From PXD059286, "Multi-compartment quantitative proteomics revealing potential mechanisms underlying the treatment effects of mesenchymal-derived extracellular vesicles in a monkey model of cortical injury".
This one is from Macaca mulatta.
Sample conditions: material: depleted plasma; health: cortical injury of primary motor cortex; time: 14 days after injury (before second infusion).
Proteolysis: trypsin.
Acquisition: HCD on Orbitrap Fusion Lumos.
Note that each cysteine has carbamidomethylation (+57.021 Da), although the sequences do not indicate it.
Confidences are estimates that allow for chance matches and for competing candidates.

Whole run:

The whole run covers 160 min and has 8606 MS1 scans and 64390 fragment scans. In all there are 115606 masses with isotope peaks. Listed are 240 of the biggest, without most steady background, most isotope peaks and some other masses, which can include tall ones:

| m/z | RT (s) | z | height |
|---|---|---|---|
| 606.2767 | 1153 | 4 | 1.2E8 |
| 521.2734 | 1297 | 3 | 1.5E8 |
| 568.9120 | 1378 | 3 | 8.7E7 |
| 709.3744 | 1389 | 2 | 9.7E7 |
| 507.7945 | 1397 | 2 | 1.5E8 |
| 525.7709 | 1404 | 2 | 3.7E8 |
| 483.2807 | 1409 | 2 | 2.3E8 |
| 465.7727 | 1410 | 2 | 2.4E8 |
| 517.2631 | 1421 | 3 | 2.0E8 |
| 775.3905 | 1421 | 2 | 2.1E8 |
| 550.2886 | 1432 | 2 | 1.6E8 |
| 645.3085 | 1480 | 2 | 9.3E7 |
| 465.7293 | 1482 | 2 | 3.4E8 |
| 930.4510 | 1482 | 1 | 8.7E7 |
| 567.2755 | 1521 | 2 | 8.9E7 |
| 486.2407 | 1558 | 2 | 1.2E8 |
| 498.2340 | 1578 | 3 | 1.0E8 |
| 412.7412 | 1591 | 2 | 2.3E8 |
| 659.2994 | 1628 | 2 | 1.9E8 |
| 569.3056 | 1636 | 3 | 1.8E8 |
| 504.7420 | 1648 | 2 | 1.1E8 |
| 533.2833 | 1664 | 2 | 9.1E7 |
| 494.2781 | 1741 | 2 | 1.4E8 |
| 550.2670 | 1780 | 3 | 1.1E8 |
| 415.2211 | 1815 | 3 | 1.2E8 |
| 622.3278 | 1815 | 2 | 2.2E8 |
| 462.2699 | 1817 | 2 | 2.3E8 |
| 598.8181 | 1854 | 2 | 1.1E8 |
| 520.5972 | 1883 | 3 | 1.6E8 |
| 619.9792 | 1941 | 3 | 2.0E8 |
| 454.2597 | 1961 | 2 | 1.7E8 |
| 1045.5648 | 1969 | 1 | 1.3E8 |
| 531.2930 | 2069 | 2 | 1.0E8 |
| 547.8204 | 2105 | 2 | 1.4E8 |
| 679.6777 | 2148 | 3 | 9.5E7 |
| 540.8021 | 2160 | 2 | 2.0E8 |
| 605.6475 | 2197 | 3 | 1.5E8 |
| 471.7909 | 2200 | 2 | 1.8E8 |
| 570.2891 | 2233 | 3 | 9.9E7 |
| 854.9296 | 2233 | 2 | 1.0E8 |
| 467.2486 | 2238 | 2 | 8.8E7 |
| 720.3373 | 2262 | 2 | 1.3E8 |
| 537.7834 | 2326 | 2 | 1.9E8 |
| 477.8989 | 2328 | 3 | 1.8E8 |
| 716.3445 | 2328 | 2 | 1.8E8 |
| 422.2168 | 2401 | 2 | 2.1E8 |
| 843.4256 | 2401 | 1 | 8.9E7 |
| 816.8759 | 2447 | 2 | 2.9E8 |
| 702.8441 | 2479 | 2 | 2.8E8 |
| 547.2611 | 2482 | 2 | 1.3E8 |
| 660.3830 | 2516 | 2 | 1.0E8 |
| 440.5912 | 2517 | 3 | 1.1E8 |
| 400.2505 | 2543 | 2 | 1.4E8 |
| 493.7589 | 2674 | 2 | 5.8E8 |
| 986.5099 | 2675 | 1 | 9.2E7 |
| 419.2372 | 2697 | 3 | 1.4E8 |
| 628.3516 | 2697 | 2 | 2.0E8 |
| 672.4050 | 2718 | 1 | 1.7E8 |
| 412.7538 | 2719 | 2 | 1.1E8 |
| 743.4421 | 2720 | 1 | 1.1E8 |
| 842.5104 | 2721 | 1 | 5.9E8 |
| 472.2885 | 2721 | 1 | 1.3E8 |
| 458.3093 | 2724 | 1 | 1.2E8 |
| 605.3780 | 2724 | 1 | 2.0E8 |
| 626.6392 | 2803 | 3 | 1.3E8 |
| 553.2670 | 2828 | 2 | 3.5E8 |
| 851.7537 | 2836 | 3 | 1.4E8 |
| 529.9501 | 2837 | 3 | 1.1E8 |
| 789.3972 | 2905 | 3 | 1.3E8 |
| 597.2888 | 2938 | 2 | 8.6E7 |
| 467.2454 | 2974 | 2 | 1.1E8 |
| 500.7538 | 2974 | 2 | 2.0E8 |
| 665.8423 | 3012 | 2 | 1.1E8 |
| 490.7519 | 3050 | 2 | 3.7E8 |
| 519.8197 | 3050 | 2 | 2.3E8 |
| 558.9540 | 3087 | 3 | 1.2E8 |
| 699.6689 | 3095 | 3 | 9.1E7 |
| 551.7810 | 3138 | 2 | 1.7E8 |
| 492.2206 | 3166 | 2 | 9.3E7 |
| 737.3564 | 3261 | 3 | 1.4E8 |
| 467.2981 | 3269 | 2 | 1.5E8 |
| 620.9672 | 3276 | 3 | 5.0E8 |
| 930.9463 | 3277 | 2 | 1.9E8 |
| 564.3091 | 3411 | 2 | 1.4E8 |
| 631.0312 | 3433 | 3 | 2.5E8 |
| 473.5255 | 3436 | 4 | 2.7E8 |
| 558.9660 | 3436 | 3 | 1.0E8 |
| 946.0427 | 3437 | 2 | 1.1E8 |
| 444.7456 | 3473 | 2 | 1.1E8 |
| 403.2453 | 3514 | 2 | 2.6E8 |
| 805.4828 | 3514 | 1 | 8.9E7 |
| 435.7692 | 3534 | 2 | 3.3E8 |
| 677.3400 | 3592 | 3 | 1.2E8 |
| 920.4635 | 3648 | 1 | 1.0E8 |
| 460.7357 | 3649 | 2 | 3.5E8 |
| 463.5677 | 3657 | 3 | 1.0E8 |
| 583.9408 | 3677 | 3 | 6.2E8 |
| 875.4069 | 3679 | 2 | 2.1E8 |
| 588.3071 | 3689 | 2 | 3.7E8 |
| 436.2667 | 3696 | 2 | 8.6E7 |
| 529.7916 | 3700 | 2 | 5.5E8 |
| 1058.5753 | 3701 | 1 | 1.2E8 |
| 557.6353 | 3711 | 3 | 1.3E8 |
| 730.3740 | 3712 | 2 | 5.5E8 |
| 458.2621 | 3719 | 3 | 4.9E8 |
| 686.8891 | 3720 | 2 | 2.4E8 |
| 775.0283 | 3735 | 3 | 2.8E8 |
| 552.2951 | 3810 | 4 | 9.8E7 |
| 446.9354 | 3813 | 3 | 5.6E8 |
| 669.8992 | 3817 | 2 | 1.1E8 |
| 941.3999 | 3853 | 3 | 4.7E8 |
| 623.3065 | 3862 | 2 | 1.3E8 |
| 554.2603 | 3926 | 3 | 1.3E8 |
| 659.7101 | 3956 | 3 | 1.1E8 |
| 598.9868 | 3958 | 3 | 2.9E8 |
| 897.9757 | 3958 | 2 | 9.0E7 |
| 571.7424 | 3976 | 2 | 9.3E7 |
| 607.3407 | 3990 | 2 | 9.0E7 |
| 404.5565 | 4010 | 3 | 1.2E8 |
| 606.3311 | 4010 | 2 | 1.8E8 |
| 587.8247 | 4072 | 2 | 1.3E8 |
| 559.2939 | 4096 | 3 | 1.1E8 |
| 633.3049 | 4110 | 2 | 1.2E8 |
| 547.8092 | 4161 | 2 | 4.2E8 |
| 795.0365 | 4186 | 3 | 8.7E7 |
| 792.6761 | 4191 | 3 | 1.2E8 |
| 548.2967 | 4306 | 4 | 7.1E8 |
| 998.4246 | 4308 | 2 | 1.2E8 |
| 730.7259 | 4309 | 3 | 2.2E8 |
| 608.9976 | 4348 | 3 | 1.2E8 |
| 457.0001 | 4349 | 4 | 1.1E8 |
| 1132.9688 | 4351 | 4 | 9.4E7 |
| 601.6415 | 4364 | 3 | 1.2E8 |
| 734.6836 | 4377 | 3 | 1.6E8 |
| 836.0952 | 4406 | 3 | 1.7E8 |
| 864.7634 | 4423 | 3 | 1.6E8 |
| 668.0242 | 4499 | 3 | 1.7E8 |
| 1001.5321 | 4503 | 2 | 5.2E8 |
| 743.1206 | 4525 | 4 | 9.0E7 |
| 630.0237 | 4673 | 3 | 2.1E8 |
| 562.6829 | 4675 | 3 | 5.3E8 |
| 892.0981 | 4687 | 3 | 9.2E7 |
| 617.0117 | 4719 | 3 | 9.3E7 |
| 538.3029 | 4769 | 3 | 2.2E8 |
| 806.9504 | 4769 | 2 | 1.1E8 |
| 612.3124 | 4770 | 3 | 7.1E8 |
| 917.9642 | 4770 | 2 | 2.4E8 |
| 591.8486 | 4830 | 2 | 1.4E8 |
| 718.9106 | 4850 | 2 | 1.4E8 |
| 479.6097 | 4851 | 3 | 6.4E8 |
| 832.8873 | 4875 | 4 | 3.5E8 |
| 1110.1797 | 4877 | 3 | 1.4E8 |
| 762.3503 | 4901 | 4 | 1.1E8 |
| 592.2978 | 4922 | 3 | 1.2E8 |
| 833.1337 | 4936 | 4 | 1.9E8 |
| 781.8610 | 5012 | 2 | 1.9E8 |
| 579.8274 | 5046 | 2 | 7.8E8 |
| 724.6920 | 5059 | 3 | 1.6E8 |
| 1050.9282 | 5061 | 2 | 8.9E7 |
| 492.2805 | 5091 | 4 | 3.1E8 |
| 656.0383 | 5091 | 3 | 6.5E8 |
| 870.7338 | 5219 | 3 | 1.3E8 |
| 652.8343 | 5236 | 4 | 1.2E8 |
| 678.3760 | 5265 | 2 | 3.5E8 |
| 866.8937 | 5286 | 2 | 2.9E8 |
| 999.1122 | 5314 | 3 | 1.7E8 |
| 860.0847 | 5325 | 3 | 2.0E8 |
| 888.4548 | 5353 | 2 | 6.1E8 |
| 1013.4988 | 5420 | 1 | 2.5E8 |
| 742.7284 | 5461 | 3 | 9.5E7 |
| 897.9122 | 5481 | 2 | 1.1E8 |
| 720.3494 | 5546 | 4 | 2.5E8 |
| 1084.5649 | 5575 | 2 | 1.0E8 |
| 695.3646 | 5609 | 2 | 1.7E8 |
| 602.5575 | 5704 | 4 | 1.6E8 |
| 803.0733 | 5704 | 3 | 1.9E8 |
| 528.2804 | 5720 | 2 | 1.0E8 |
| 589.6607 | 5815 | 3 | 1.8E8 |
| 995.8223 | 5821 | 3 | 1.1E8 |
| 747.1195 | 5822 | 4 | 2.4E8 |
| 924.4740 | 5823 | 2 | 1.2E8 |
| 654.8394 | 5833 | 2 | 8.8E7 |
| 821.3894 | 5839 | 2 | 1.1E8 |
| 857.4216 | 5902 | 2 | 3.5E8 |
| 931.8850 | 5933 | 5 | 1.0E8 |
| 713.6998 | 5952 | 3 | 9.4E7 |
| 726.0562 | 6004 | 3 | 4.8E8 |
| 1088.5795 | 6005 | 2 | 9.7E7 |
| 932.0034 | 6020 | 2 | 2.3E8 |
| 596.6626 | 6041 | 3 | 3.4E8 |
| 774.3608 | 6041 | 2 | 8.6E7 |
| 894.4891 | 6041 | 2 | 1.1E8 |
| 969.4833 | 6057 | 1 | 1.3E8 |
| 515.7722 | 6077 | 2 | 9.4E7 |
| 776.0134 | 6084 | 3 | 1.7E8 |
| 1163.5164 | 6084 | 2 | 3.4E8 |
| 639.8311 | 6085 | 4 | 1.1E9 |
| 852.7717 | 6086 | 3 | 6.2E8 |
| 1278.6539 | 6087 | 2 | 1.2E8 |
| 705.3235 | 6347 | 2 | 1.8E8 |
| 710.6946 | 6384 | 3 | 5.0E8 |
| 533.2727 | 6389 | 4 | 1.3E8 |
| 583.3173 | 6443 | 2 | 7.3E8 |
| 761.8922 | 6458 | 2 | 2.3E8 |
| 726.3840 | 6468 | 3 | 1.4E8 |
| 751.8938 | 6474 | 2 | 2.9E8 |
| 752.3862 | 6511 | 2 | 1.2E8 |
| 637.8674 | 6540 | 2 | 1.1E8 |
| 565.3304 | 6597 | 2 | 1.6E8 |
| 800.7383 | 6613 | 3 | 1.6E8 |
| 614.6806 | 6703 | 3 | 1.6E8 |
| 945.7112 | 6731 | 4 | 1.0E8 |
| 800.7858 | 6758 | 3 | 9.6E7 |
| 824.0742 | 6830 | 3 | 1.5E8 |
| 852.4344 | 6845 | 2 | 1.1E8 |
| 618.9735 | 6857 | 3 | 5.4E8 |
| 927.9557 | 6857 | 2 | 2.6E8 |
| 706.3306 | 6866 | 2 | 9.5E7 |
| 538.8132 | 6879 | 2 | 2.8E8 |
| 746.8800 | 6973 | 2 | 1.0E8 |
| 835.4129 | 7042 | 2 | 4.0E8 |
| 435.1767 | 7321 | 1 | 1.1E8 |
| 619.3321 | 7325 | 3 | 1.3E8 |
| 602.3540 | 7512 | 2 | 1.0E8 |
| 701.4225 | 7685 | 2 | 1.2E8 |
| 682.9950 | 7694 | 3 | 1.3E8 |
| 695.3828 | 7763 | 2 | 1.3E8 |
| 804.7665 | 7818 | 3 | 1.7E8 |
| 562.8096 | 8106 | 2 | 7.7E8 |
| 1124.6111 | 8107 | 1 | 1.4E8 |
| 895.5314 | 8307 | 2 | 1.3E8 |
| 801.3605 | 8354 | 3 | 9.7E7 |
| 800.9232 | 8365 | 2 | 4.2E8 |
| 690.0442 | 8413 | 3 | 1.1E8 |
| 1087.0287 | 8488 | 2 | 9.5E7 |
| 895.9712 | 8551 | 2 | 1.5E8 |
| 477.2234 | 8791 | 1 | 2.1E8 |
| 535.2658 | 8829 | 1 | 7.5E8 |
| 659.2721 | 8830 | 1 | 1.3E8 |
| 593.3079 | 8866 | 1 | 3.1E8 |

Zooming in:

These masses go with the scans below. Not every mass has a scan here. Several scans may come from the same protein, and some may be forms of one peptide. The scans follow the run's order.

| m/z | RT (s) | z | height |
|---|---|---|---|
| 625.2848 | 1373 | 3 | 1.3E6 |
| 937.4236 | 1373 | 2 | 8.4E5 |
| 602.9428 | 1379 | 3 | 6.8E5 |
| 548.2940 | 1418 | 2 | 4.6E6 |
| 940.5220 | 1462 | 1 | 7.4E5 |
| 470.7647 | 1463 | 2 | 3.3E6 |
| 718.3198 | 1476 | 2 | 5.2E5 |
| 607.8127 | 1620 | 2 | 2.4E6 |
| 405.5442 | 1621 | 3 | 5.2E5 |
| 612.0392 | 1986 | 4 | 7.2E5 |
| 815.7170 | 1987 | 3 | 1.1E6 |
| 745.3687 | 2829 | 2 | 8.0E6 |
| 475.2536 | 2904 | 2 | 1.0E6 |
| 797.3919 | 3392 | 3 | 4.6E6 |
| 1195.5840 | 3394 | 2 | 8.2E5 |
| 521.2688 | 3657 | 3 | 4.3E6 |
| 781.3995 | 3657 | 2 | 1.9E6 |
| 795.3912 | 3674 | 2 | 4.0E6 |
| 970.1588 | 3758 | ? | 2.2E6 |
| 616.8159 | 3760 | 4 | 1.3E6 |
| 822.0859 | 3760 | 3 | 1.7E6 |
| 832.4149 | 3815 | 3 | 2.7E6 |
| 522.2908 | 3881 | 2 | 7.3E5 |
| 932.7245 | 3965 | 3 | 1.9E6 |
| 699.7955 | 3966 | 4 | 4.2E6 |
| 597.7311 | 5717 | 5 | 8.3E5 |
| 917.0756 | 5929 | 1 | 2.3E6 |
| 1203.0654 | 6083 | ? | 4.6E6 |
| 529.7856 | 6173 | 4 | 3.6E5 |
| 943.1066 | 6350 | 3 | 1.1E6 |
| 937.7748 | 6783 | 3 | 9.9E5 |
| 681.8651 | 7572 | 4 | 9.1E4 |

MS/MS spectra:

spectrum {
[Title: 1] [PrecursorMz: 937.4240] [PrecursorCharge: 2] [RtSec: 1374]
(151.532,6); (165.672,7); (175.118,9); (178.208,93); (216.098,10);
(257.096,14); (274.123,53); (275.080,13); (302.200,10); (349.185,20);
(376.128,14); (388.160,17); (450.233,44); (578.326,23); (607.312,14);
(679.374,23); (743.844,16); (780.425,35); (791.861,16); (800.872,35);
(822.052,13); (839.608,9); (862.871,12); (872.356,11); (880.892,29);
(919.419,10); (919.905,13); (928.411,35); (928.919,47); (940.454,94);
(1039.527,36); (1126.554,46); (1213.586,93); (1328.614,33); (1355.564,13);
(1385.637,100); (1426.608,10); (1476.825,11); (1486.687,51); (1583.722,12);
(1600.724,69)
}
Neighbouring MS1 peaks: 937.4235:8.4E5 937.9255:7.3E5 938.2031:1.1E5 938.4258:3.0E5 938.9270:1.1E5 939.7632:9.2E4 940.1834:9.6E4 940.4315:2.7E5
Peaks accounted for:
ion	m/z
y1 +R	175.118
y3 +SS	349.185
y4 +T	450.233
y5 +K	578.326
y6 +T	679.374
y7 +T	780.425
y8 +C	940.454
y9 +V	1039.527
y10 +S	1126.554
y11 +S	1213.586
y12 +D	1328.614
y13 +G	1385.637
y14 +T	1486.687
y14²⁺	743.844
y15 +N	1600.724
y15²⁺	800.872
y16²⁺ +C	880.892
b2 +LC	274.123
y15-H2O²⁺	791.861
parent-H2O²⁺	928.411
parent-NH3²⁺	928.919
internal NT	216.098
internal CN	275.080
internal CNT	376.128
Sequence: LCNTGDSSVCTTKTSSR
Conf.: very strong, 99%

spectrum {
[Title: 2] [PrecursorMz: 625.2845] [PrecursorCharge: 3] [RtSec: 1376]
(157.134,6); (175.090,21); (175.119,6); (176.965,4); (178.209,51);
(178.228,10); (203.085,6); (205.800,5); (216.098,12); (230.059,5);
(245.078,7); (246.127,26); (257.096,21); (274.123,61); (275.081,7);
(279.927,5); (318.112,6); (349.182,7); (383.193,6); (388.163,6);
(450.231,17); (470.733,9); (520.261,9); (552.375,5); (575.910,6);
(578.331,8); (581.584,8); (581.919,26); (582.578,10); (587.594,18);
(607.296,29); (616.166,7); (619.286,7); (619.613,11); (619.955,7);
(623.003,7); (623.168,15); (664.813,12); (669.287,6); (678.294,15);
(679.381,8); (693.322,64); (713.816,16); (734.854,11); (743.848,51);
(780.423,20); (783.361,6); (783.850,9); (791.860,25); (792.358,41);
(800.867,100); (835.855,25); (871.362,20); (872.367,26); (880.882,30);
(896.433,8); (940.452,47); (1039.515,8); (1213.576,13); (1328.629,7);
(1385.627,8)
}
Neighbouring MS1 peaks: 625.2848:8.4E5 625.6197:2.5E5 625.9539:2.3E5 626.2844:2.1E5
The same neutral mass as scan 1, in a different charge state and at about the same time. Recurring here: that scan's y8, y9, y11, y12, y13, y14²⁺, y15²⁺ and y16²⁺.
Peaks accounted for:
ion	m/z
y1 +R	175.119
y3 +SS	349.182
y4 +T	450.231
y5 +K	578.331
y6 +T	679.381
y7 +T	780.423
y8 +C	940.452
y8²⁺	470.733
y9 +V	1039.515
y9²⁺	520.261
y11 +SS	1213.576
y11²⁺	607.296
y12 +D	1328.629
y12²⁺	664.813
y13 +G	1385.627
y13²⁺	693.322
y14²⁺ +T	743.848
y15²⁺ +N	800.867
y16²⁺ +C	880.882
y16³⁺	587.594
b2 +LC	274.123
b3 +N	388.163
y15-H2O²⁺	791.860
y15-NH3²⁺	792.358
y16-NH3²⁺	872.367
a2	246.127
parent-H2O³⁺	619.286
parent-NH3³⁺	619.613
internal NT	216.098
internal CN	275.081
Sequence: LCNTGDSSVCTTKTSSR
Conf.: very strong, 99%

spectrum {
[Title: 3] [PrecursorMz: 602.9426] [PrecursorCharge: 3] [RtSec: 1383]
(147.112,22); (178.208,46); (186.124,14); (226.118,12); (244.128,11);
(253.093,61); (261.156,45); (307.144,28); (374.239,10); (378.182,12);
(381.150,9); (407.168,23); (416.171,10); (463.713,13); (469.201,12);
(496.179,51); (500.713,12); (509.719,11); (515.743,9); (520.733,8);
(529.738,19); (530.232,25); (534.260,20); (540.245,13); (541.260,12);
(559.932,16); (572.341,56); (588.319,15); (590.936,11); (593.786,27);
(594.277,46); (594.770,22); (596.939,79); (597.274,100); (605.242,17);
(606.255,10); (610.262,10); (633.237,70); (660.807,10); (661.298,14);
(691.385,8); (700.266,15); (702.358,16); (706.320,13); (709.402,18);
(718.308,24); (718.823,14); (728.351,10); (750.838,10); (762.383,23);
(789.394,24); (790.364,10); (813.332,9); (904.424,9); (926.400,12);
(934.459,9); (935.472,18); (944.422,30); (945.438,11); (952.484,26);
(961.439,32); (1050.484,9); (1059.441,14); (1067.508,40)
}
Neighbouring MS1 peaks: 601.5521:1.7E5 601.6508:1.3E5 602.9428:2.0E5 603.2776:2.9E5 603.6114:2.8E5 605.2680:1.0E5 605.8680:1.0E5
Peaks accounted for:
ion	m/z
y1 +K	147.112
y2 +C	307.144
y3 +A	378.182
y5 +PL	588.319
y7 +GG	702.358
y8 +S	789.394
y9 +D	904.424
y10 +G	961.439
y13²⁺ +ACK	660.807
y14²⁺ +D	718.308
y17³⁺ +GGK	559.932
b10²⁺	509.719
b13²⁺ +SGG	610.262
b16²⁺ +PLA	750.838
y10-NH3	944.422
b5-H2O	469.201
b6-H2O	540.245
b7-H2O	700.266
b10-H2O²⁺	500.713
b15-H2O²⁺	706.320
parent-H2O³⁺	596.939
parent-NH3³⁺	597.274
Sequence: EGGKDACKGDSGGPLACK
Conf.: very strong, 99%

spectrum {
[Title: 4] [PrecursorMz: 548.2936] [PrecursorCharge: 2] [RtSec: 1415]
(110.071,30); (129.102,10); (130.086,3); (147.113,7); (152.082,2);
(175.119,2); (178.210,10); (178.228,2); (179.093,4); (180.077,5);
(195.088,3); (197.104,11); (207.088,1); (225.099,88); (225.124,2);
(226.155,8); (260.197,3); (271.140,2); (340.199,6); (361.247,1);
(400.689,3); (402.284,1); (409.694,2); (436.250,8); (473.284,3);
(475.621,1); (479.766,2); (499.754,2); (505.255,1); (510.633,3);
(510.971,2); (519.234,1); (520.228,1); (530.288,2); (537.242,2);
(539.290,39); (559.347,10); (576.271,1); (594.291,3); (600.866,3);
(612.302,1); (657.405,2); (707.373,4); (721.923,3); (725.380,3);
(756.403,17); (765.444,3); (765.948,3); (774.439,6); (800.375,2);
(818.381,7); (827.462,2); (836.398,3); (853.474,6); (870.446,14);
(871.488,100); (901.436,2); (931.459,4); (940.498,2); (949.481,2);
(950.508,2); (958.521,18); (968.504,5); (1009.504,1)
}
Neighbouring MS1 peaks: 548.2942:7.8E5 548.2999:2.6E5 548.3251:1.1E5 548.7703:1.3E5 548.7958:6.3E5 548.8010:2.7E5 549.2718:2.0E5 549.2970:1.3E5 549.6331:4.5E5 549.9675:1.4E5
Peaks accounted for:
ion	m/z
y1 +K	147.113
y2 +I	260.197
y3 +T	361.247
y5 +PT	559.347
y8 +GGT	774.439
y9 +P	871.488
y9²⁺	436.250
y10 +S	958.521
y10²⁺	479.766
b2 +HS	225.099
b6	537.242
b9 +PTT	836.398
b10 +I	949.481
y1-H2O	129.102
y1-NH3	130.086
y9-H2O	853.474
y10-H2O	940.498
b2-H2O	207.088
b6-H2O	519.234
b9-H2O	818.381
b9-H2O²⁺	409.694
b10-H2O	931.459
a2	197.104
parent-H2O²⁺	539.290
H immonium	110.071
Sequence: HSPGGTPTTIK
Conf.: very strong, 99%

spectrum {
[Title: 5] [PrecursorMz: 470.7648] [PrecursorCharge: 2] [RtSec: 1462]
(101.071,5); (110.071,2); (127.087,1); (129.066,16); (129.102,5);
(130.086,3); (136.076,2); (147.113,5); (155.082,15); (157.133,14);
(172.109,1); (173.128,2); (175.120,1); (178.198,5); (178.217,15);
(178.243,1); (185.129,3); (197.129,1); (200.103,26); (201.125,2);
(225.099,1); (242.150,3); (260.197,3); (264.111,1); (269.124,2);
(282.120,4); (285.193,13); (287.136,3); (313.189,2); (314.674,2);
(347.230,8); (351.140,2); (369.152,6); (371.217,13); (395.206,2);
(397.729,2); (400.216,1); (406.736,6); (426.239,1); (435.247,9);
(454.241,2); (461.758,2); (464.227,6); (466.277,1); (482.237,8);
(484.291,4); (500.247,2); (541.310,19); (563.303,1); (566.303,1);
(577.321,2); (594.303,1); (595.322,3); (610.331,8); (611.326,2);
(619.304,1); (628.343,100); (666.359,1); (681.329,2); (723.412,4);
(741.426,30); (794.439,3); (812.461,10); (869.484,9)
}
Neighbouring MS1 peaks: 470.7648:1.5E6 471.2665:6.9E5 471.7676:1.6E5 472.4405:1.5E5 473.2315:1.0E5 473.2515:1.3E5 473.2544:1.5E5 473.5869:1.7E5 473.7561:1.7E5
Peaks accounted for:
ion	m/z
y1 +K	147.113
y2 +L	260.197
y3 +S	347.230
y4 +H	484.291
y5 +G	541.310
y6 +S	628.343
y6²⁺	314.674
y7 +I	741.426
y7²⁺	371.217
y8 +A	812.461
y8²⁺	406.736
y9 +G	869.484
y9²⁺	435.247
b2 +AG	129.066
b3 +A	200.103
b4 +I	313.189
b5 +S	400.216
b7 +GH	594.303
b8 +S	681.329
y1-H2O	129.102
y1-NH3	130.086
y4-H2O	466.277
y6-H2O	610.331
y7-H2O	723.412
y8-H2O²⁺	397.729
y9-H2O²⁺	426.239
a2	101.071
a3	172.109
a4	285.193
a7	566.303
parent-H2O²⁺	461.758
internal AI-CO	157.133
internal IS-CO	173.128
internal AI	185.129
internal IS	201.125
internal HS	225.099
internal GAI	242.150
internal SGH-H2O	264.111
internal SGH	282.120
internal SGHS	369.152
internal ISGH	395.206
H immonium	110.071
Sequence: AGAISGHSLK
Conf.: very strong, 99%

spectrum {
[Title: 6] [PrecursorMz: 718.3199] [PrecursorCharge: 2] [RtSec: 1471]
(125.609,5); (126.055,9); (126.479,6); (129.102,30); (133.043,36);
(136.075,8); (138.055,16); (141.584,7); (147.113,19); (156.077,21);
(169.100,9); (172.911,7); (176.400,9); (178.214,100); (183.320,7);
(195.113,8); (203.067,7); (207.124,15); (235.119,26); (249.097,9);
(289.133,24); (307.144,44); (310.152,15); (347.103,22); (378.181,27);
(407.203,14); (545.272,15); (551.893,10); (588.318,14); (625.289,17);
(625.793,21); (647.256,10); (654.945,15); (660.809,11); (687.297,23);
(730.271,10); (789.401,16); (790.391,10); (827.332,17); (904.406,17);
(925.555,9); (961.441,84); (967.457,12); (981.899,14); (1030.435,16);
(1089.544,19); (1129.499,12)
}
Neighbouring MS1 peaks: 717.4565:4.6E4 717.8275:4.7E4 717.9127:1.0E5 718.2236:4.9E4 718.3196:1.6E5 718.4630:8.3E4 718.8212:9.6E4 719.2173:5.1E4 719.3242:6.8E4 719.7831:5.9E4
Against scan 3, the neutral mass is about 371.18 Da lighter. The peaks in common include that scan's y1, y2, y3, y5, y8, y10 and y13²⁺.
Peaks accounted for:
ion	m/z
y1 +K	147.113
y2 +C	307.144
y3 +A	378.181
y5 +PL	588.318
y8 +SGG	789.401
y10 +GD	961.441
y11 +K	1089.544
y11²⁺	545.272
y12²⁺ +C	625.289
y13²⁺ +A	660.809
b3 +DAC	347.103
b6 +KGD	647.256
b12	1129.499
y1-H2O	129.102
y2-H2O	289.133
C(cam) immonium	133.043
y12²⁺ 13C	625.793
Sequence: DACKGDSGGPLACK
Conf.: very strong, 99%

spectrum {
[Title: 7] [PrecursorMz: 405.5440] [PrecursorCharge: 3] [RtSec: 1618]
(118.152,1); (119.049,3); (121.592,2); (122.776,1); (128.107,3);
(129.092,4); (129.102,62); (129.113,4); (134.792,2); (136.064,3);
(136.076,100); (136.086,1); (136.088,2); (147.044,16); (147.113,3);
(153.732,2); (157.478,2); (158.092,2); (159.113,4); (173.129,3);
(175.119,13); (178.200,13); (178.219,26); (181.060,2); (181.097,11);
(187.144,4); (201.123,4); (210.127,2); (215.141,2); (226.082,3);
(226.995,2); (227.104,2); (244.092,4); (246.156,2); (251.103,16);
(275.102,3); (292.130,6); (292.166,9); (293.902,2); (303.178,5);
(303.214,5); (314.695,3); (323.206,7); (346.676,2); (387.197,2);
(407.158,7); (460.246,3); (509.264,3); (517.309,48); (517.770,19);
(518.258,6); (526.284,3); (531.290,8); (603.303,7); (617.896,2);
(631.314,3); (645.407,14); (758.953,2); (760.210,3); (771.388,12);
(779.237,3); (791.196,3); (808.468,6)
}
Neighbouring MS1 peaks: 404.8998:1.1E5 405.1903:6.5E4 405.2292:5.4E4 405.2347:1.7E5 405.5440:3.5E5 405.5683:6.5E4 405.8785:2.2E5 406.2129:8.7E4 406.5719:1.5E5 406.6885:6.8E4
Peaks accounted for:
ion	m/z
y1 +R	175.119
y2 +Q	303.178
y4 +IT	517.309
y5 +K	645.407
y5²⁺	323.206
y6 +Y	808.468
y8²⁺ +QD	526.284
b2 +YQ	292.130
b3 +D	407.158
y1-NH3	158.092
y3-NH3	387.197
y5-NH3²⁺	314.695
y8-NH3²⁺	517.770
b2-NH3	275.102
internal IT-CO	187.144
internal IT	215.141
internal QD	244.092
internal YK	292.166
R immonium	129.113
Y immonium	136.076
Sequence: YQDYKITQR
Conf.: very strong, 99%

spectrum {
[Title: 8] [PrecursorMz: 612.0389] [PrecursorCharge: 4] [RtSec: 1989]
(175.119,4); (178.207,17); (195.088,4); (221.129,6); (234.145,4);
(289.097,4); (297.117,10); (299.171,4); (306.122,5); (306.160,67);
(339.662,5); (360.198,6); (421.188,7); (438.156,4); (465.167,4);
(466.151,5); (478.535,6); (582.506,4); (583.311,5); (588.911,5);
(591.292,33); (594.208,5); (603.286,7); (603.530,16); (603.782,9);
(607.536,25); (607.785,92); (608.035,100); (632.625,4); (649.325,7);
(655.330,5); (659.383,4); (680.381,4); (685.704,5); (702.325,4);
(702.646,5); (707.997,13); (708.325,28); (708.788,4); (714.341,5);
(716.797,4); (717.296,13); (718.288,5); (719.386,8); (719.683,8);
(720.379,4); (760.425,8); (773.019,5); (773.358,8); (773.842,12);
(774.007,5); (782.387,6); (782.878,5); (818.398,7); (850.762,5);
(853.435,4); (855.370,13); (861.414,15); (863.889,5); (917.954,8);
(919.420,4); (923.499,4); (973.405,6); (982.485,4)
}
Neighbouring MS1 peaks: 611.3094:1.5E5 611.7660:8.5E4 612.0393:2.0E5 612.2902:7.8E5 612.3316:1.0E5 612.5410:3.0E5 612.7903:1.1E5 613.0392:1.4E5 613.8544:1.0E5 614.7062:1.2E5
Peaks accounted for:
ion	m/z
y1 +R	175.119
y2 +M	306.160
y3 +D	421.188
y5 +GI	591.292
y6 +K	719.386
y6²⁺	360.198
y12²⁺	782.387
y14²⁺ +SA	861.414
y15²⁺ +I	917.954
y18³⁺ +GHQ	719.683
y19³⁺ +C	773.019
b2 +QC	289.097
b5²⁺ +GHQ	306.122
b14²⁺	863.889
b4-H2O	465.167
b4-NH3	466.151
b5-NH3	594.208
b5-H2O²⁺	297.117
b12-H2O²⁺	716.797
b12-NH3²⁺	717.296
b13-H2O²⁺	773.358
b13-NH3²⁺	773.842
b14-NH3²⁺	855.370
b15-NH3²⁺	919.420
parent-H2O⁴⁺	607.536
parent-NH3⁴⁺	607.785
internal GH	195.088
parent-NH3⁴⁺ 13C	608.035
Sequence: QCGHQISACHRDIYKGIDMR
Conf.: very strong, 99%

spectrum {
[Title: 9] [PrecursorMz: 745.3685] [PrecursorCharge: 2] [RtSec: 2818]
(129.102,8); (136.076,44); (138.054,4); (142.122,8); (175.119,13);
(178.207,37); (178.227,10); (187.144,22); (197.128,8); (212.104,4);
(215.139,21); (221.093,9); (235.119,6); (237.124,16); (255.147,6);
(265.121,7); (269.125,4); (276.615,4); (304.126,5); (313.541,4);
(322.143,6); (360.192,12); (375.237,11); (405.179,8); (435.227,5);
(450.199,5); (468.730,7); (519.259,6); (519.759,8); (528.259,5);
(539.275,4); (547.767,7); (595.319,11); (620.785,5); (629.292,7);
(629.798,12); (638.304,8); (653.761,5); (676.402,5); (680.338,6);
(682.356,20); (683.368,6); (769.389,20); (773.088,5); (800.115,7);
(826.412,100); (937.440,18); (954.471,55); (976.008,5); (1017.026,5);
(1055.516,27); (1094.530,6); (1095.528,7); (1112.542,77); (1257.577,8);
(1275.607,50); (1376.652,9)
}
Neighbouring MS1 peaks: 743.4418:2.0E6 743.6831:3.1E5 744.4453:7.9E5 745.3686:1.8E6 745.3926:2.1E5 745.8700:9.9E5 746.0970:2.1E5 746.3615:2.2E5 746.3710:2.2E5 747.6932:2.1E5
Peaks accounted for:
ion	m/z
y1 +R	175.119
y3 +SL	375.237
y5 +GY	595.319
y6 +S	682.356
y7 +S	769.389
y8 +G	826.412
y9 +Q	954.471
y10 +T	1055.516
y10²⁺	528.259
y11 +G	1112.542
y12 +Y	1275.607
y12²⁺	638.304
y13 +T	1376.652
b2 +IT	215.139
b4 +YG	435.227
y9-NH3	937.440
y9-H2O²⁺	468.730
y10-H2O²⁺	519.259
y11-H2O	1094.530
y11-H2O²⁺	547.767
y12-H2O	1257.577
y12-H2O²⁺	629.292
y12-NH3²⁺	629.798
b2-H2O	197.128
b3-H2O	360.192
a2	187.144
internal YG	221.093
internal TY-CO	237.124
internal TY	265.121
internal TYG	322.143
internal YGTQ	450.199
Y immonium	136.076
y10-H2O²⁺ 13C	519.759
y11-H2O 13C	1095.528
Sequence: ITYGTQGSSGYSLR
Conf.: very strong, 99%

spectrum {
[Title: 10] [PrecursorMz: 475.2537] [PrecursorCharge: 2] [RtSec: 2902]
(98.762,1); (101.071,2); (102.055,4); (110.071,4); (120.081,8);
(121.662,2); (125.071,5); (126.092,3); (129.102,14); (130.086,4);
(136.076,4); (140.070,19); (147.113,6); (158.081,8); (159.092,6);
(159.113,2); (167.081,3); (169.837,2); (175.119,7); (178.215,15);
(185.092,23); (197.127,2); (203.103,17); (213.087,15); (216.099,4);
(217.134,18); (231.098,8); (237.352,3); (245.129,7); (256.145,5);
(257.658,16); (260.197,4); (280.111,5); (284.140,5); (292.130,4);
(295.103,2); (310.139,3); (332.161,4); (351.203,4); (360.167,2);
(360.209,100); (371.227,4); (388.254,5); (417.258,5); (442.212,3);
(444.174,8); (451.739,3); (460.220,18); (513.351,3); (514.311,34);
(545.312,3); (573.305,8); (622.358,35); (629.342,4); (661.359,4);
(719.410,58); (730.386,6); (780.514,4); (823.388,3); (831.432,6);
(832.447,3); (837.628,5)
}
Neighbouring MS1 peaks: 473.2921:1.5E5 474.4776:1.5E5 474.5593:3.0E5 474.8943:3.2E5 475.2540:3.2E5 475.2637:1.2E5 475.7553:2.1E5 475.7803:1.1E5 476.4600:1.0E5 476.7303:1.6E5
Peaks accounted for:
ion	m/z
y1 +K	147.113
y2 +I	260.197
y3 +Q	388.254
y5 +FS	622.358
y6 +P	719.410
y6²⁺	360.209
b2 +ET	231.098
y1-H2O	129.102
y1-NH3	130.086
y3-NH3	371.227
y6-H2O²⁺	351.203
b2-H2O	213.087
b3-H2O	310.139
a1	102.055
a2	203.103
internal SQ	216.099
internal PF-CO	217.134
internal PF	245.129
internal PFS	332.161
internal PFSQ	460.220
internal PFSQI	573.305
Q immonium	101.071
F immonium	120.081
Sequence: ETPFSQIK
Conf.: strong, 95%

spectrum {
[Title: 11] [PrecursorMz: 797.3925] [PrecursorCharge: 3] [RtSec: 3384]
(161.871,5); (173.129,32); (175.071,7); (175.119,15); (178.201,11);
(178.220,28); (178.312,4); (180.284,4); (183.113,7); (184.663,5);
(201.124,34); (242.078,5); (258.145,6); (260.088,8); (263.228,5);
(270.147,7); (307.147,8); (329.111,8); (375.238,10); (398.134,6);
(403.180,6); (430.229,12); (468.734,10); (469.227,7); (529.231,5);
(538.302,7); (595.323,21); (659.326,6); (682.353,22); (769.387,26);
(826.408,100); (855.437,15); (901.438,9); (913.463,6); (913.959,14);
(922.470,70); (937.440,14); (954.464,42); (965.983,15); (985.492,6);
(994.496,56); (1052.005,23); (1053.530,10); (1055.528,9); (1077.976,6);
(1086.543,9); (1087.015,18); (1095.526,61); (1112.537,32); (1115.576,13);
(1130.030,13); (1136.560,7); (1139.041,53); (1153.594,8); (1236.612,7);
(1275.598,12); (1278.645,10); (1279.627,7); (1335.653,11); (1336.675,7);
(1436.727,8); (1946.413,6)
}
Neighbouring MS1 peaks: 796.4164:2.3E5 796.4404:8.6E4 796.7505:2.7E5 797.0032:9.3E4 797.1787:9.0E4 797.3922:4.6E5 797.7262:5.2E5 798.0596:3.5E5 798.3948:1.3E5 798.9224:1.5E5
Against scan 9, this peptide measures about 900.43 Da heavier. The peaks in common include scan 9's y5, y6, y7, y8, y9, y10, y11 and y12. Shifted by that mass: that scan's b2 to 1115.576 (b11 here), b4 to 1335.653 (b13 here).
Peaks accounted for:
ion	m/z
y1 +R	175.119
y3 +SL	375.238
y4 +Y	538.302
y5 +G	595.323
y6 +S	682.353
y7 +S	769.387
y8 +G	826.408
y9 +Q	954.464
y10 +T	1055.528
y11 +G	1112.537
y12 +Y	1275.598
y17²⁺	922.470
y18²⁺ +S	965.983
y19²⁺ +G	994.496
y21²⁺ +SD	1095.526
y22²⁺ +S	1139.041
b2 +LS	201.124
b4 +SD	403.180
b9	901.438
b11 +IT	1115.576
b12 +Y	1278.645
b13 +G	1335.653
y9-NH3	937.440
y9-H2O²⁺	468.734
y9-NH3²⁺	469.227
y17-H2O²⁺	913.463
y17-NH3²⁺	913.959
y19-H2O²⁺	985.492
y21-NH3²⁺	1087.015
y22-H2O²⁺	1130.030
b2-H2O	183.113
b3-H2O	270.147
b6-H2O	529.231
b13-H2O²⁺	659.326
a2	173.129
internal SS	175.071
internal SDG-H2O	242.078
internal SDG	260.088
Sequence: LSSDGSPTRITYGTQGSSGYSLR
Conf.: very strong, 99%

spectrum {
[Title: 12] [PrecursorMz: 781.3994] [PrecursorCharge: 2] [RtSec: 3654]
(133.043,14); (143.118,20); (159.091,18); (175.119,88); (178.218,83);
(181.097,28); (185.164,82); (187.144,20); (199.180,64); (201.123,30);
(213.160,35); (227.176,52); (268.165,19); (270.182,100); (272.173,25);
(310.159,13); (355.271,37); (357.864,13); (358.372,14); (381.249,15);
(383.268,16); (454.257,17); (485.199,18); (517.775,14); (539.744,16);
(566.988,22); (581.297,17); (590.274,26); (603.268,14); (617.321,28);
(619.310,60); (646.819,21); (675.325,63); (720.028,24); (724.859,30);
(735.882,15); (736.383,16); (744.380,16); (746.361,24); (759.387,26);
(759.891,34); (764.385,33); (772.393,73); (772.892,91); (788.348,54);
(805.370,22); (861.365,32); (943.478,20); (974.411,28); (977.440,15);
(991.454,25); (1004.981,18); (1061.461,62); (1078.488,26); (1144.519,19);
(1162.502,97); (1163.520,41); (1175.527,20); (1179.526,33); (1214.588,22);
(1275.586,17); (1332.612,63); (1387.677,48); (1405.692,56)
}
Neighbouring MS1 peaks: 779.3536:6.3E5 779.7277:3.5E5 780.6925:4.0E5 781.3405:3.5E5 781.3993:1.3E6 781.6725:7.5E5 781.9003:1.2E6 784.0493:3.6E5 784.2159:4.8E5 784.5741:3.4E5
Peaks accounted for:
ion	m/z
y1 +R	175.119
y5	619.310
y7 +GE	805.370
y8 +W	991.454
y9 +S	1078.488
y9²⁺	539.744
y10 +T	1179.526
y10²⁺	590.274
y11²⁺ +I	646.819
y12²⁺ +G	675.325
y13²⁺ +V	724.859
b2 +LV	213.160
b3 +G	270.182
b4 +I	383.268
b9	943.478
b13	1387.677
y7-NH3	788.348
y9-NH3	1061.461
y10-NH3	1162.502
y11-NH3	1275.586
y12-NH3	1332.612
a2	185.164
a4	355.271
parent-H2O²⁺	772.393
parent-NH3²⁺	772.892
C(cam) immonium	133.043
W immonium	159.091
Sequence: LVGITSWGEGCARR
Conf.: very strong, 99%

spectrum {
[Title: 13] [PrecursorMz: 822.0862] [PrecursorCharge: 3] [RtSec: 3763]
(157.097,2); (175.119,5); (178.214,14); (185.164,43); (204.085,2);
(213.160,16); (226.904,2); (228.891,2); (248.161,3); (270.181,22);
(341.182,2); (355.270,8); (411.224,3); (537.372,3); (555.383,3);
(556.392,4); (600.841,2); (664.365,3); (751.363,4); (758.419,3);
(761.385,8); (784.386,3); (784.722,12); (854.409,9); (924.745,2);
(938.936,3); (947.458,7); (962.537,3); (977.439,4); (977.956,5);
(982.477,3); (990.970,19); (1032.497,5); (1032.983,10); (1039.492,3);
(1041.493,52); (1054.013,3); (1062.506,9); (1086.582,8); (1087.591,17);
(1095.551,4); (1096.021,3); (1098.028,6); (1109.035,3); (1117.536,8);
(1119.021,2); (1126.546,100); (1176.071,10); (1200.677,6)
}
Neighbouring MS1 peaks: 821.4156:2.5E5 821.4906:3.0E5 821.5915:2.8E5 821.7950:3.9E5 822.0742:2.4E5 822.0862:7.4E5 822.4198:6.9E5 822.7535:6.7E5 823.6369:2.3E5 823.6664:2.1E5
Against scan 12, this peptide measures about 902.45 Da heavier. Shared peaks include scan 12's b2 and b3. Shifted by that mass, divided by the ion's charge: scan 12's y9²⁺ to 990.970 (y17²⁺ here), y10²⁺ to 1041.493 (y18²⁺ here), y11²⁺ to 1098.028 (y19²⁺ here), y12²⁺ to 1126.546 (y20²⁺ here), y13²⁺ to 1176.071 (y21²⁺ here).
Peaks accounted for:
ion	m/z
y2 +TK	248.161
y3 +Y	411.224
y6 +PGV	664.365
y13²⁺	761.385
y15²⁺ +GE	854.409
y16²⁺ +W	947.458
y17²⁺ +S	990.970
y18²⁺ +T	1041.493
y19²⁺ +I	1098.028
y20²⁺ +G	1126.546
y20³⁺	751.363
y21²⁺ +V	1176.071
y21³⁺	784.386
b2 +LV	213.160
b3 +G	270.181
b20²⁺	1109.035
y16-NH3²⁺	938.936
y18-H2O²⁺	1032.497
y18-NH3²⁺	1032.983
y20-H2O²⁺	1117.536
a2	185.164
internal VG	157.097
Sequence: LVGITSWGEGCARREQPGVYTK
Conf.: very strong, 99%

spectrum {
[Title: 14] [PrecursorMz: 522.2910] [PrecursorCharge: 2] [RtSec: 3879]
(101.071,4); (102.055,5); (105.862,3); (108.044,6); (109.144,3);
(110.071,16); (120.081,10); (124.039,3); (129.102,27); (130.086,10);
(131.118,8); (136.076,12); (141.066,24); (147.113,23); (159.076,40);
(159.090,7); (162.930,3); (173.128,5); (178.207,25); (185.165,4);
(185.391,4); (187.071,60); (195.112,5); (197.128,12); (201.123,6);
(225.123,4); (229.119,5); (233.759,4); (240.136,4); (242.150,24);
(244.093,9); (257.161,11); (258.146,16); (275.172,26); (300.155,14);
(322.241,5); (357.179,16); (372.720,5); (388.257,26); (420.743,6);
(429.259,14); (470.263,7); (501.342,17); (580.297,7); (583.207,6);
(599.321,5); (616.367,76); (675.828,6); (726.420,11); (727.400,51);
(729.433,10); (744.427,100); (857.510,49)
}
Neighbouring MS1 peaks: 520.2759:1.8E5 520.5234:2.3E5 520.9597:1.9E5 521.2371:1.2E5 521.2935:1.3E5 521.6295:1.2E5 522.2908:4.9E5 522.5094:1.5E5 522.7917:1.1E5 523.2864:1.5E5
Peaks accounted for:
ion	m/z
y1 +K	147.113
y2 +Q	275.172
y3 +L	388.257
y4 +I	501.342
y5 +D	616.367
y6 +Q	744.427
y6²⁺	372.720
y7 +I	857.510
y7²⁺	429.259
b2 +GE	187.071
b3 +I	300.155
y1-H2O	129.102
y1-NH3	130.086
y2-H2O	257.161
y2-NH3	258.146
y6-H2O	726.420
y6-NH3	727.400
y7-NH3²⁺	420.743
a2	159.076
internal DI-CO	201.123
internal DI	229.119
internal IQ	242.150
internal QD	244.093
internal IQD	357.179
internal IQDI	470.263
Q immonium	101.071
E immonium	102.055
Sequence: GEIQDILQK
Conf.: very strong, 99%

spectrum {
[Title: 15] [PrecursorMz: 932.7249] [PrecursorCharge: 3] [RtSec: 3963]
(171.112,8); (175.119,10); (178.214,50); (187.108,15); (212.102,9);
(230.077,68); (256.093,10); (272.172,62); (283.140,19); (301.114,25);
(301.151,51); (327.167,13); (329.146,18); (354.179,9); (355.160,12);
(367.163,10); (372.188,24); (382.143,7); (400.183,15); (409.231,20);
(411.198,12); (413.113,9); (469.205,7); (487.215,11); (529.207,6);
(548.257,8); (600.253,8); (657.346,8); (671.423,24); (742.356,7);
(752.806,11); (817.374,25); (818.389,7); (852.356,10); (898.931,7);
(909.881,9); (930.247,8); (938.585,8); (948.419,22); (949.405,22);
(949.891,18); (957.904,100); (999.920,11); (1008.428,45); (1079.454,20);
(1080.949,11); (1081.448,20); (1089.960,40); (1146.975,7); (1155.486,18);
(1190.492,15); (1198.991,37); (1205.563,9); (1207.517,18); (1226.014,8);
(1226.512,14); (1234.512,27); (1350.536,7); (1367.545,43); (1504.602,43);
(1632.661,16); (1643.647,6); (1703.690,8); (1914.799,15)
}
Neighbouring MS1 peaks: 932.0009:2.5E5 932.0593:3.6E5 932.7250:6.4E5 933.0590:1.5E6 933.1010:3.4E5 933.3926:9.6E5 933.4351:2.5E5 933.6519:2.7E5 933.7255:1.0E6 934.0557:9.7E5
Peaks accounted for:
ion	m/z
y1 +R	175.119
y2 +P	272.172
y3 +H	409.231
y5 +TF	657.346
y6 +C	817.374
y7 +M	948.419
y8 +M	1079.454
y9 +Q	1207.517
y10 +C	1367.545
y11 +H	1504.602
y11²⁺	752.806
y12 +Q	1632.661
y13 +A	1703.690
y13²⁺	852.356
y15 +PN	1914.799
y15²⁺	957.904
y16²⁺ +T	1008.428
y17²⁺ +Y	1089.960
y18²⁺ +M	1155.486
y19²⁺ +S	1198.991
y20²⁺ +A	1234.512
b3 +GGD	230.077
b4 +V	329.146
b5 +A	400.183
b6 +S	487.215
y9-NH3	1190.492
y16-NH3²⁺	999.920
y17-H2O²⁺	1080.949
y17-NH3²⁺	1081.448
y18-NH3²⁺	1146.975
b6-H2O	469.205
a4	301.151
a5	372.188
internal VA	171.112
internal PN	212.102
internal PNA	283.140
internal SMY	382.143
internal PNAQ	411.198
internal PNAQH	548.257
Sequence: GGDVASMYTPNAQHCQMMCTFHPR
Conf.: very strong, 99%

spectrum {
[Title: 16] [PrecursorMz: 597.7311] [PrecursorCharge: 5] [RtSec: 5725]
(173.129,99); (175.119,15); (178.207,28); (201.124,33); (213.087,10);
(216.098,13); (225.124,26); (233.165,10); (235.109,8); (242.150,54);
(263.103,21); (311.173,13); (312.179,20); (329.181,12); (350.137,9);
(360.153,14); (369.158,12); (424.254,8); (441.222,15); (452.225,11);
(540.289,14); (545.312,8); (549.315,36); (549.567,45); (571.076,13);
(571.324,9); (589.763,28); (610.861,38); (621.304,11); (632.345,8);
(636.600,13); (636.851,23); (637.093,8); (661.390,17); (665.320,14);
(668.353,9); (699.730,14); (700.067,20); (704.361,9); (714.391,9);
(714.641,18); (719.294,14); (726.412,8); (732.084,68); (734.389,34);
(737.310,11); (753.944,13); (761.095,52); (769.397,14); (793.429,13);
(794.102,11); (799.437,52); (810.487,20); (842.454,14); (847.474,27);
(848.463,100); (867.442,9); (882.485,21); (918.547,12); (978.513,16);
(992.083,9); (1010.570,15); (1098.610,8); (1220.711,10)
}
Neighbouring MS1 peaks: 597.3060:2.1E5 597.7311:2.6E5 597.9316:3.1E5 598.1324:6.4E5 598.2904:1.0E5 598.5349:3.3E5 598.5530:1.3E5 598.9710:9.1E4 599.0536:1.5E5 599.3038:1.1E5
Peaks accounted for:
ion	m/z
y1 +R	175.119
y2 +H	312.179
y3 +E	441.222
y4 +V	540.289
y5 +Q	668.353
y6 +T	769.397
y7 +L	882.485
y8 +K	1010.570
y10 +PI	1220.711
y10²⁺	610.861
y13²⁺ +TGK	753.944
y14²⁺ +I	810.487
y17³⁺ +FSK	661.390
y18³⁺ +D	699.730
y19³⁺ +P	732.084
y20³⁺ +S	761.095
y21³⁺ +D	799.437
y22³⁺ +F	848.463
b2 +LQ	242.150
b3 +S	329.181
b6 +LFD	704.361
b2-NH3	225.124
b3-H2O	311.173
b4-H2O	424.254
b5-H2O	571.324
internal SL-CO	173.129
internal SL	201.124
internal PD	213.087
internal QS	216.098
internal FS	235.109
internal FD	263.103
internal FDS	350.137
internal PDF	360.153
y18³⁺ 13C	700.067
Sequence: LQSLFDSPDFSKITGKPIKLTQVEHR
Conf.: very strong, 99%

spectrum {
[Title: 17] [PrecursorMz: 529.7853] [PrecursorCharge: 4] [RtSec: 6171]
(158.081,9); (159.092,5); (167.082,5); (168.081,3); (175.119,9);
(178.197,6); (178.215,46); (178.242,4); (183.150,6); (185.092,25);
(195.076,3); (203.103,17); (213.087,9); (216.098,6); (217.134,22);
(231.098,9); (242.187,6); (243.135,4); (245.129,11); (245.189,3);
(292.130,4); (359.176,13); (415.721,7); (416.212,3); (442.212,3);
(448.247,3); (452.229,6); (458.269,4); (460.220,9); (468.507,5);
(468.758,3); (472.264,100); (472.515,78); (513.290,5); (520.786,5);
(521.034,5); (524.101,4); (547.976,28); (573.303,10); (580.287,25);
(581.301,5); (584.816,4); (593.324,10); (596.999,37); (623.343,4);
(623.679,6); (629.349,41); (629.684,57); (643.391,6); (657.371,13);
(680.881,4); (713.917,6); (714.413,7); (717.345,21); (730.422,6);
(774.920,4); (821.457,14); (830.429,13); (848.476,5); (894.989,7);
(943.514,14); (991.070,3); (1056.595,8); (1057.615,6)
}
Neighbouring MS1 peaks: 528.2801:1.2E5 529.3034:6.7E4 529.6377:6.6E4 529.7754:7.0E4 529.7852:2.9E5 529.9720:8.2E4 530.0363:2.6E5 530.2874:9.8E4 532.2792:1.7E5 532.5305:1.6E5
Peaks accounted for:
ion	m/z
y1 +R	175.119
y3 +NY	452.229
y4 +Q	580.287
y5 +H	717.345
y5²⁺	359.176
y6 +I	830.429
y6²⁺	415.721
y7 +I	943.514
y7²⁺	472.264
y8 +I	1056.595
y9²⁺ +E	593.324
y10²⁺ +K	657.371
y11²⁺ +I	713.917
y13²⁺ +SQ	821.457
y13³⁺	547.976
y14²⁺ +F	894.989
y14³⁺	596.999
y15³⁺ +P	629.349
b2 +ET	231.098
y9-NH3²⁺	584.816
b2-H2O	213.087
a2	203.103
internal SQ	216.098
internal PF-CO	217.134
internal IK	242.187
internal EI	243.135
internal PF	245.129
internal PFSQ	460.220
internal PFSQI	573.303
y15³⁺ 13C	629.684
y11²⁺ 13C	714.413
Sequence: ETPFSQIKEIIIHQNYR
Conf.: very strong, 99%

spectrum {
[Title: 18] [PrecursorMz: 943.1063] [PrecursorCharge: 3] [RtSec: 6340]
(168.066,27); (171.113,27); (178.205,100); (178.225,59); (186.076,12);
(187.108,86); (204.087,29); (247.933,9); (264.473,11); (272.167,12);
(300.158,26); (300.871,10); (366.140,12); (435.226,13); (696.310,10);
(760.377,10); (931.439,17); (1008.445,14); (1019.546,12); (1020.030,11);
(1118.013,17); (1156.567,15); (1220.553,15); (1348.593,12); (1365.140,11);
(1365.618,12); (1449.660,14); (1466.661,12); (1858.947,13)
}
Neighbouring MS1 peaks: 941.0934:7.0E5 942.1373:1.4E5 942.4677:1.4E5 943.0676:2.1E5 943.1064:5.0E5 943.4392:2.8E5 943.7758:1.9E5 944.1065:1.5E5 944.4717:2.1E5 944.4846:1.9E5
Peaks accounted for:
ion	m/z
y2 +PA	187.108
y7	760.377
y9 +GN	931.439
y12 +SSD	1220.553
y13 +Q	1348.593
y14 +T	1449.660
b2 +VA	171.113
b3 +E	300.158
b8	1008.445
Sequence: VAEYMDWILEKTQSSDGNARM[Oxidation]QAPA
Conf.: strong, 90%

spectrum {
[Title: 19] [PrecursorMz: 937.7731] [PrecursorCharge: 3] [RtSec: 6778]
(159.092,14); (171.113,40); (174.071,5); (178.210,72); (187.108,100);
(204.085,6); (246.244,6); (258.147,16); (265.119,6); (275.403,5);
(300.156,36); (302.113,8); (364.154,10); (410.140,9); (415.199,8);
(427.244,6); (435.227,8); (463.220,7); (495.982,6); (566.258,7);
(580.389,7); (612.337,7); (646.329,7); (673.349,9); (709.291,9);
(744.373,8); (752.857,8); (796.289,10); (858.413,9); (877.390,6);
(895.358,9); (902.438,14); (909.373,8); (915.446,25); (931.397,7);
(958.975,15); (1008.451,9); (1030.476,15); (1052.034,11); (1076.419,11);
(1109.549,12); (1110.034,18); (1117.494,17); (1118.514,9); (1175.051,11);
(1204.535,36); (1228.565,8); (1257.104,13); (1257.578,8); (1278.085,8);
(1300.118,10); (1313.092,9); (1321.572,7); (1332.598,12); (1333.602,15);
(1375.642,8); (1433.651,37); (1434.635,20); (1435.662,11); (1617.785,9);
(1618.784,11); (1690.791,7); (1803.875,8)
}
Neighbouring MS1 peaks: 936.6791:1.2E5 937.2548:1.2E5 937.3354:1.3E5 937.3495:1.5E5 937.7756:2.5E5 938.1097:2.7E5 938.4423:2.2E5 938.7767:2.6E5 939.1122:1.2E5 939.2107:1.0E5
Against scan 18, this peptide measures about 16.00 Da lighter. The peaks in common include that scan's b2, b3, b8 and y2. Moved by the same mass: scan 18's y7 to 744.373, y9 to 915.446, y12 to 1204.535, y13 to 1332.598, y14 to 1433.651.
Peaks accounted for:
ion	m/z
y2 +PA	187.108
y3 +A	258.147
y6 +RMQ	673.349
y7 +A	744.373
y8 +N	858.413
y9 +G	915.446
y10 +D	1030.476
y11 +S	1117.494
y12 +S	1204.535
y13 +Q	1332.598
y14 +T	1433.651
y16 +EK	1690.791
y17 +L	1803.875
y17²⁺	902.438
y18²⁺ +I	958.975
y19²⁺ +W	1052.034
y20²⁺ +D	1109.549
y21²⁺ +M	1175.051
b2 +VA	171.113
b3 +E	300.156
b4 +Y	463.220
b6 +MD	709.291
b7 +W	895.358
b8 +I	1008.451
b23²⁺	1313.092
a4	435.227
internal DW	302.113
internal AEY	364.154
internal YMD	410.140
internal DWI	415.199
W immonium	159.092
y13 13C	1333.602
Sequence: VAEYMDWILEKTQSSDGNARMQAPA
Conf.: very strong, 99%

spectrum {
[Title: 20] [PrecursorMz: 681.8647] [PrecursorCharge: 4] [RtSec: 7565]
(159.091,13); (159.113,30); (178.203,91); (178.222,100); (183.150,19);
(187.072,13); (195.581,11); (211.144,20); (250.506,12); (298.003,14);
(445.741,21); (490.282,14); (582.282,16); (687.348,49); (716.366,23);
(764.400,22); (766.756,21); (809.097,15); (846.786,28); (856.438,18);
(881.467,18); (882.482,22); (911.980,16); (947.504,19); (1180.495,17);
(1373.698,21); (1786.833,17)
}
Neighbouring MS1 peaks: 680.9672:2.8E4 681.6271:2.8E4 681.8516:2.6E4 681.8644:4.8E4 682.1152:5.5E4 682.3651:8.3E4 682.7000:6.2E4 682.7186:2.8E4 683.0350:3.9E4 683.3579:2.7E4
Peaks accounted for:
ion	m/z
y9²⁺	582.282
y11 +PL	1373.698
y11²⁺	687.348
y20³⁺	809.097
y21³⁺ +I	846.786
b2 +GE	187.072
Sequence: GEIQDILQKVNIPLVTNEECQKR
Conf.: weak, 60%
Not ruled out: anything else (weak, 40%)

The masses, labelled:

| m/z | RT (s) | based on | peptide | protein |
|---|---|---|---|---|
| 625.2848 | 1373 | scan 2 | LCNTGDSSVCTTKTSSR | KLKB1 |
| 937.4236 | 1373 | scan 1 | LCNTGDSSVCTTKTSSR | KLKB1 |
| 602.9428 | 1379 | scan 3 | EGGKDACKGDSGGPLACK | KLKB1 |
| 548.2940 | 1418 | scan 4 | HSPGGTPTTIK | KLKB1 |
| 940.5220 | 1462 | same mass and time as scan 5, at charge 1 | AGAISGHSLK | KLKB1 |
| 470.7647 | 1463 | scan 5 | AGAISGHSLK | KLKB1 |
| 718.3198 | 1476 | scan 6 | DACKGDSGGPLACK | KLKB1 |
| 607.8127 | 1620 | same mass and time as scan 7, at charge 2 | YQDYKITQR | KLKB1 |
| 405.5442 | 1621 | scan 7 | YQDYKITQR | KLKB1 |
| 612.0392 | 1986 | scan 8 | QCGHQISACHRDIYKGIDMR | KLKB1 |
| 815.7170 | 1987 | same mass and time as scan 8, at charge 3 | QCGHQISACHRDIYKGIDMR | KLKB1 |
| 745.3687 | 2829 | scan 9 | ITYGTQGSSGYSLR | KLKB1 |
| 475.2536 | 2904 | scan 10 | ETPFSQIK | KLKB1 |
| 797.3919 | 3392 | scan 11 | LSSDGSPTRITYGTQGSSGYSLR | KLKB1 |
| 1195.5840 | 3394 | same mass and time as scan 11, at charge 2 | LSSDGSPTRITYGTQGSSGYSLR | KLKB1 |
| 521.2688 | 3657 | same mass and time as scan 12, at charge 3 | LVGITSWGEGCARR | KLKB1 |
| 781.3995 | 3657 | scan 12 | LVGITSWGEGCARR | KLKB1 |
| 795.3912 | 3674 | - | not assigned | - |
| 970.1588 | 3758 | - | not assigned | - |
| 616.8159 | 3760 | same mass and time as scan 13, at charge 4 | LVGITSWGEGCARREQPGVYTK | KLKB1 |
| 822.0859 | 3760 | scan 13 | LVGITSWGEGCARREQPGVYTK | KLKB1 |
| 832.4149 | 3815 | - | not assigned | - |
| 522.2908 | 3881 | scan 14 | GEIQDILQK | KLKB1 |
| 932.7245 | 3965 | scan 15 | GGDVASMYTPNAQHCQMMCTFHPR | KLKB1 |
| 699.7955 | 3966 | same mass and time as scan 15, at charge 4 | GGDVASMYTPNAQHCQMMCTFHPR | KLKB1 |
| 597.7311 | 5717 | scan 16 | LQSLFDSPDFSKITGKPIKLTQVEHR | SERPINF1 |
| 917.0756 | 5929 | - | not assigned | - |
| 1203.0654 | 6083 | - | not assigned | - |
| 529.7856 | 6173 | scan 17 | ETPFSQIKEIIIHQNYR | KLKB1 |
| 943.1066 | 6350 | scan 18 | VAEYMDWILEKTQSSDGNARM[Oxidation]QAPA | KLKB1 |
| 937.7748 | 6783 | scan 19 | VAEYMDWILEKTQSSDGNARMQAPA | KLKB1 |
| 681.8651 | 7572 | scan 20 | GEIQDILQKVNIPLVTNEECQKR (uncertain) | KLKB1, if the peptide is right |

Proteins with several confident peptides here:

- Scans 1, 2, 3, 4, 5, 6, 7, 8, 9, 10, 11, 12, 13, 14, 15, 17, 18 and 19: 16 peptides of Plasma kallikrein (KLKB1, A0A1D5Q7U7). These scans cover residues 33-56, 93-122, 170-180, 351-390, 460-476, 529-537, 552-560, 568-585 and 592-638 of its 638 residues. Scan 20 may belong here too.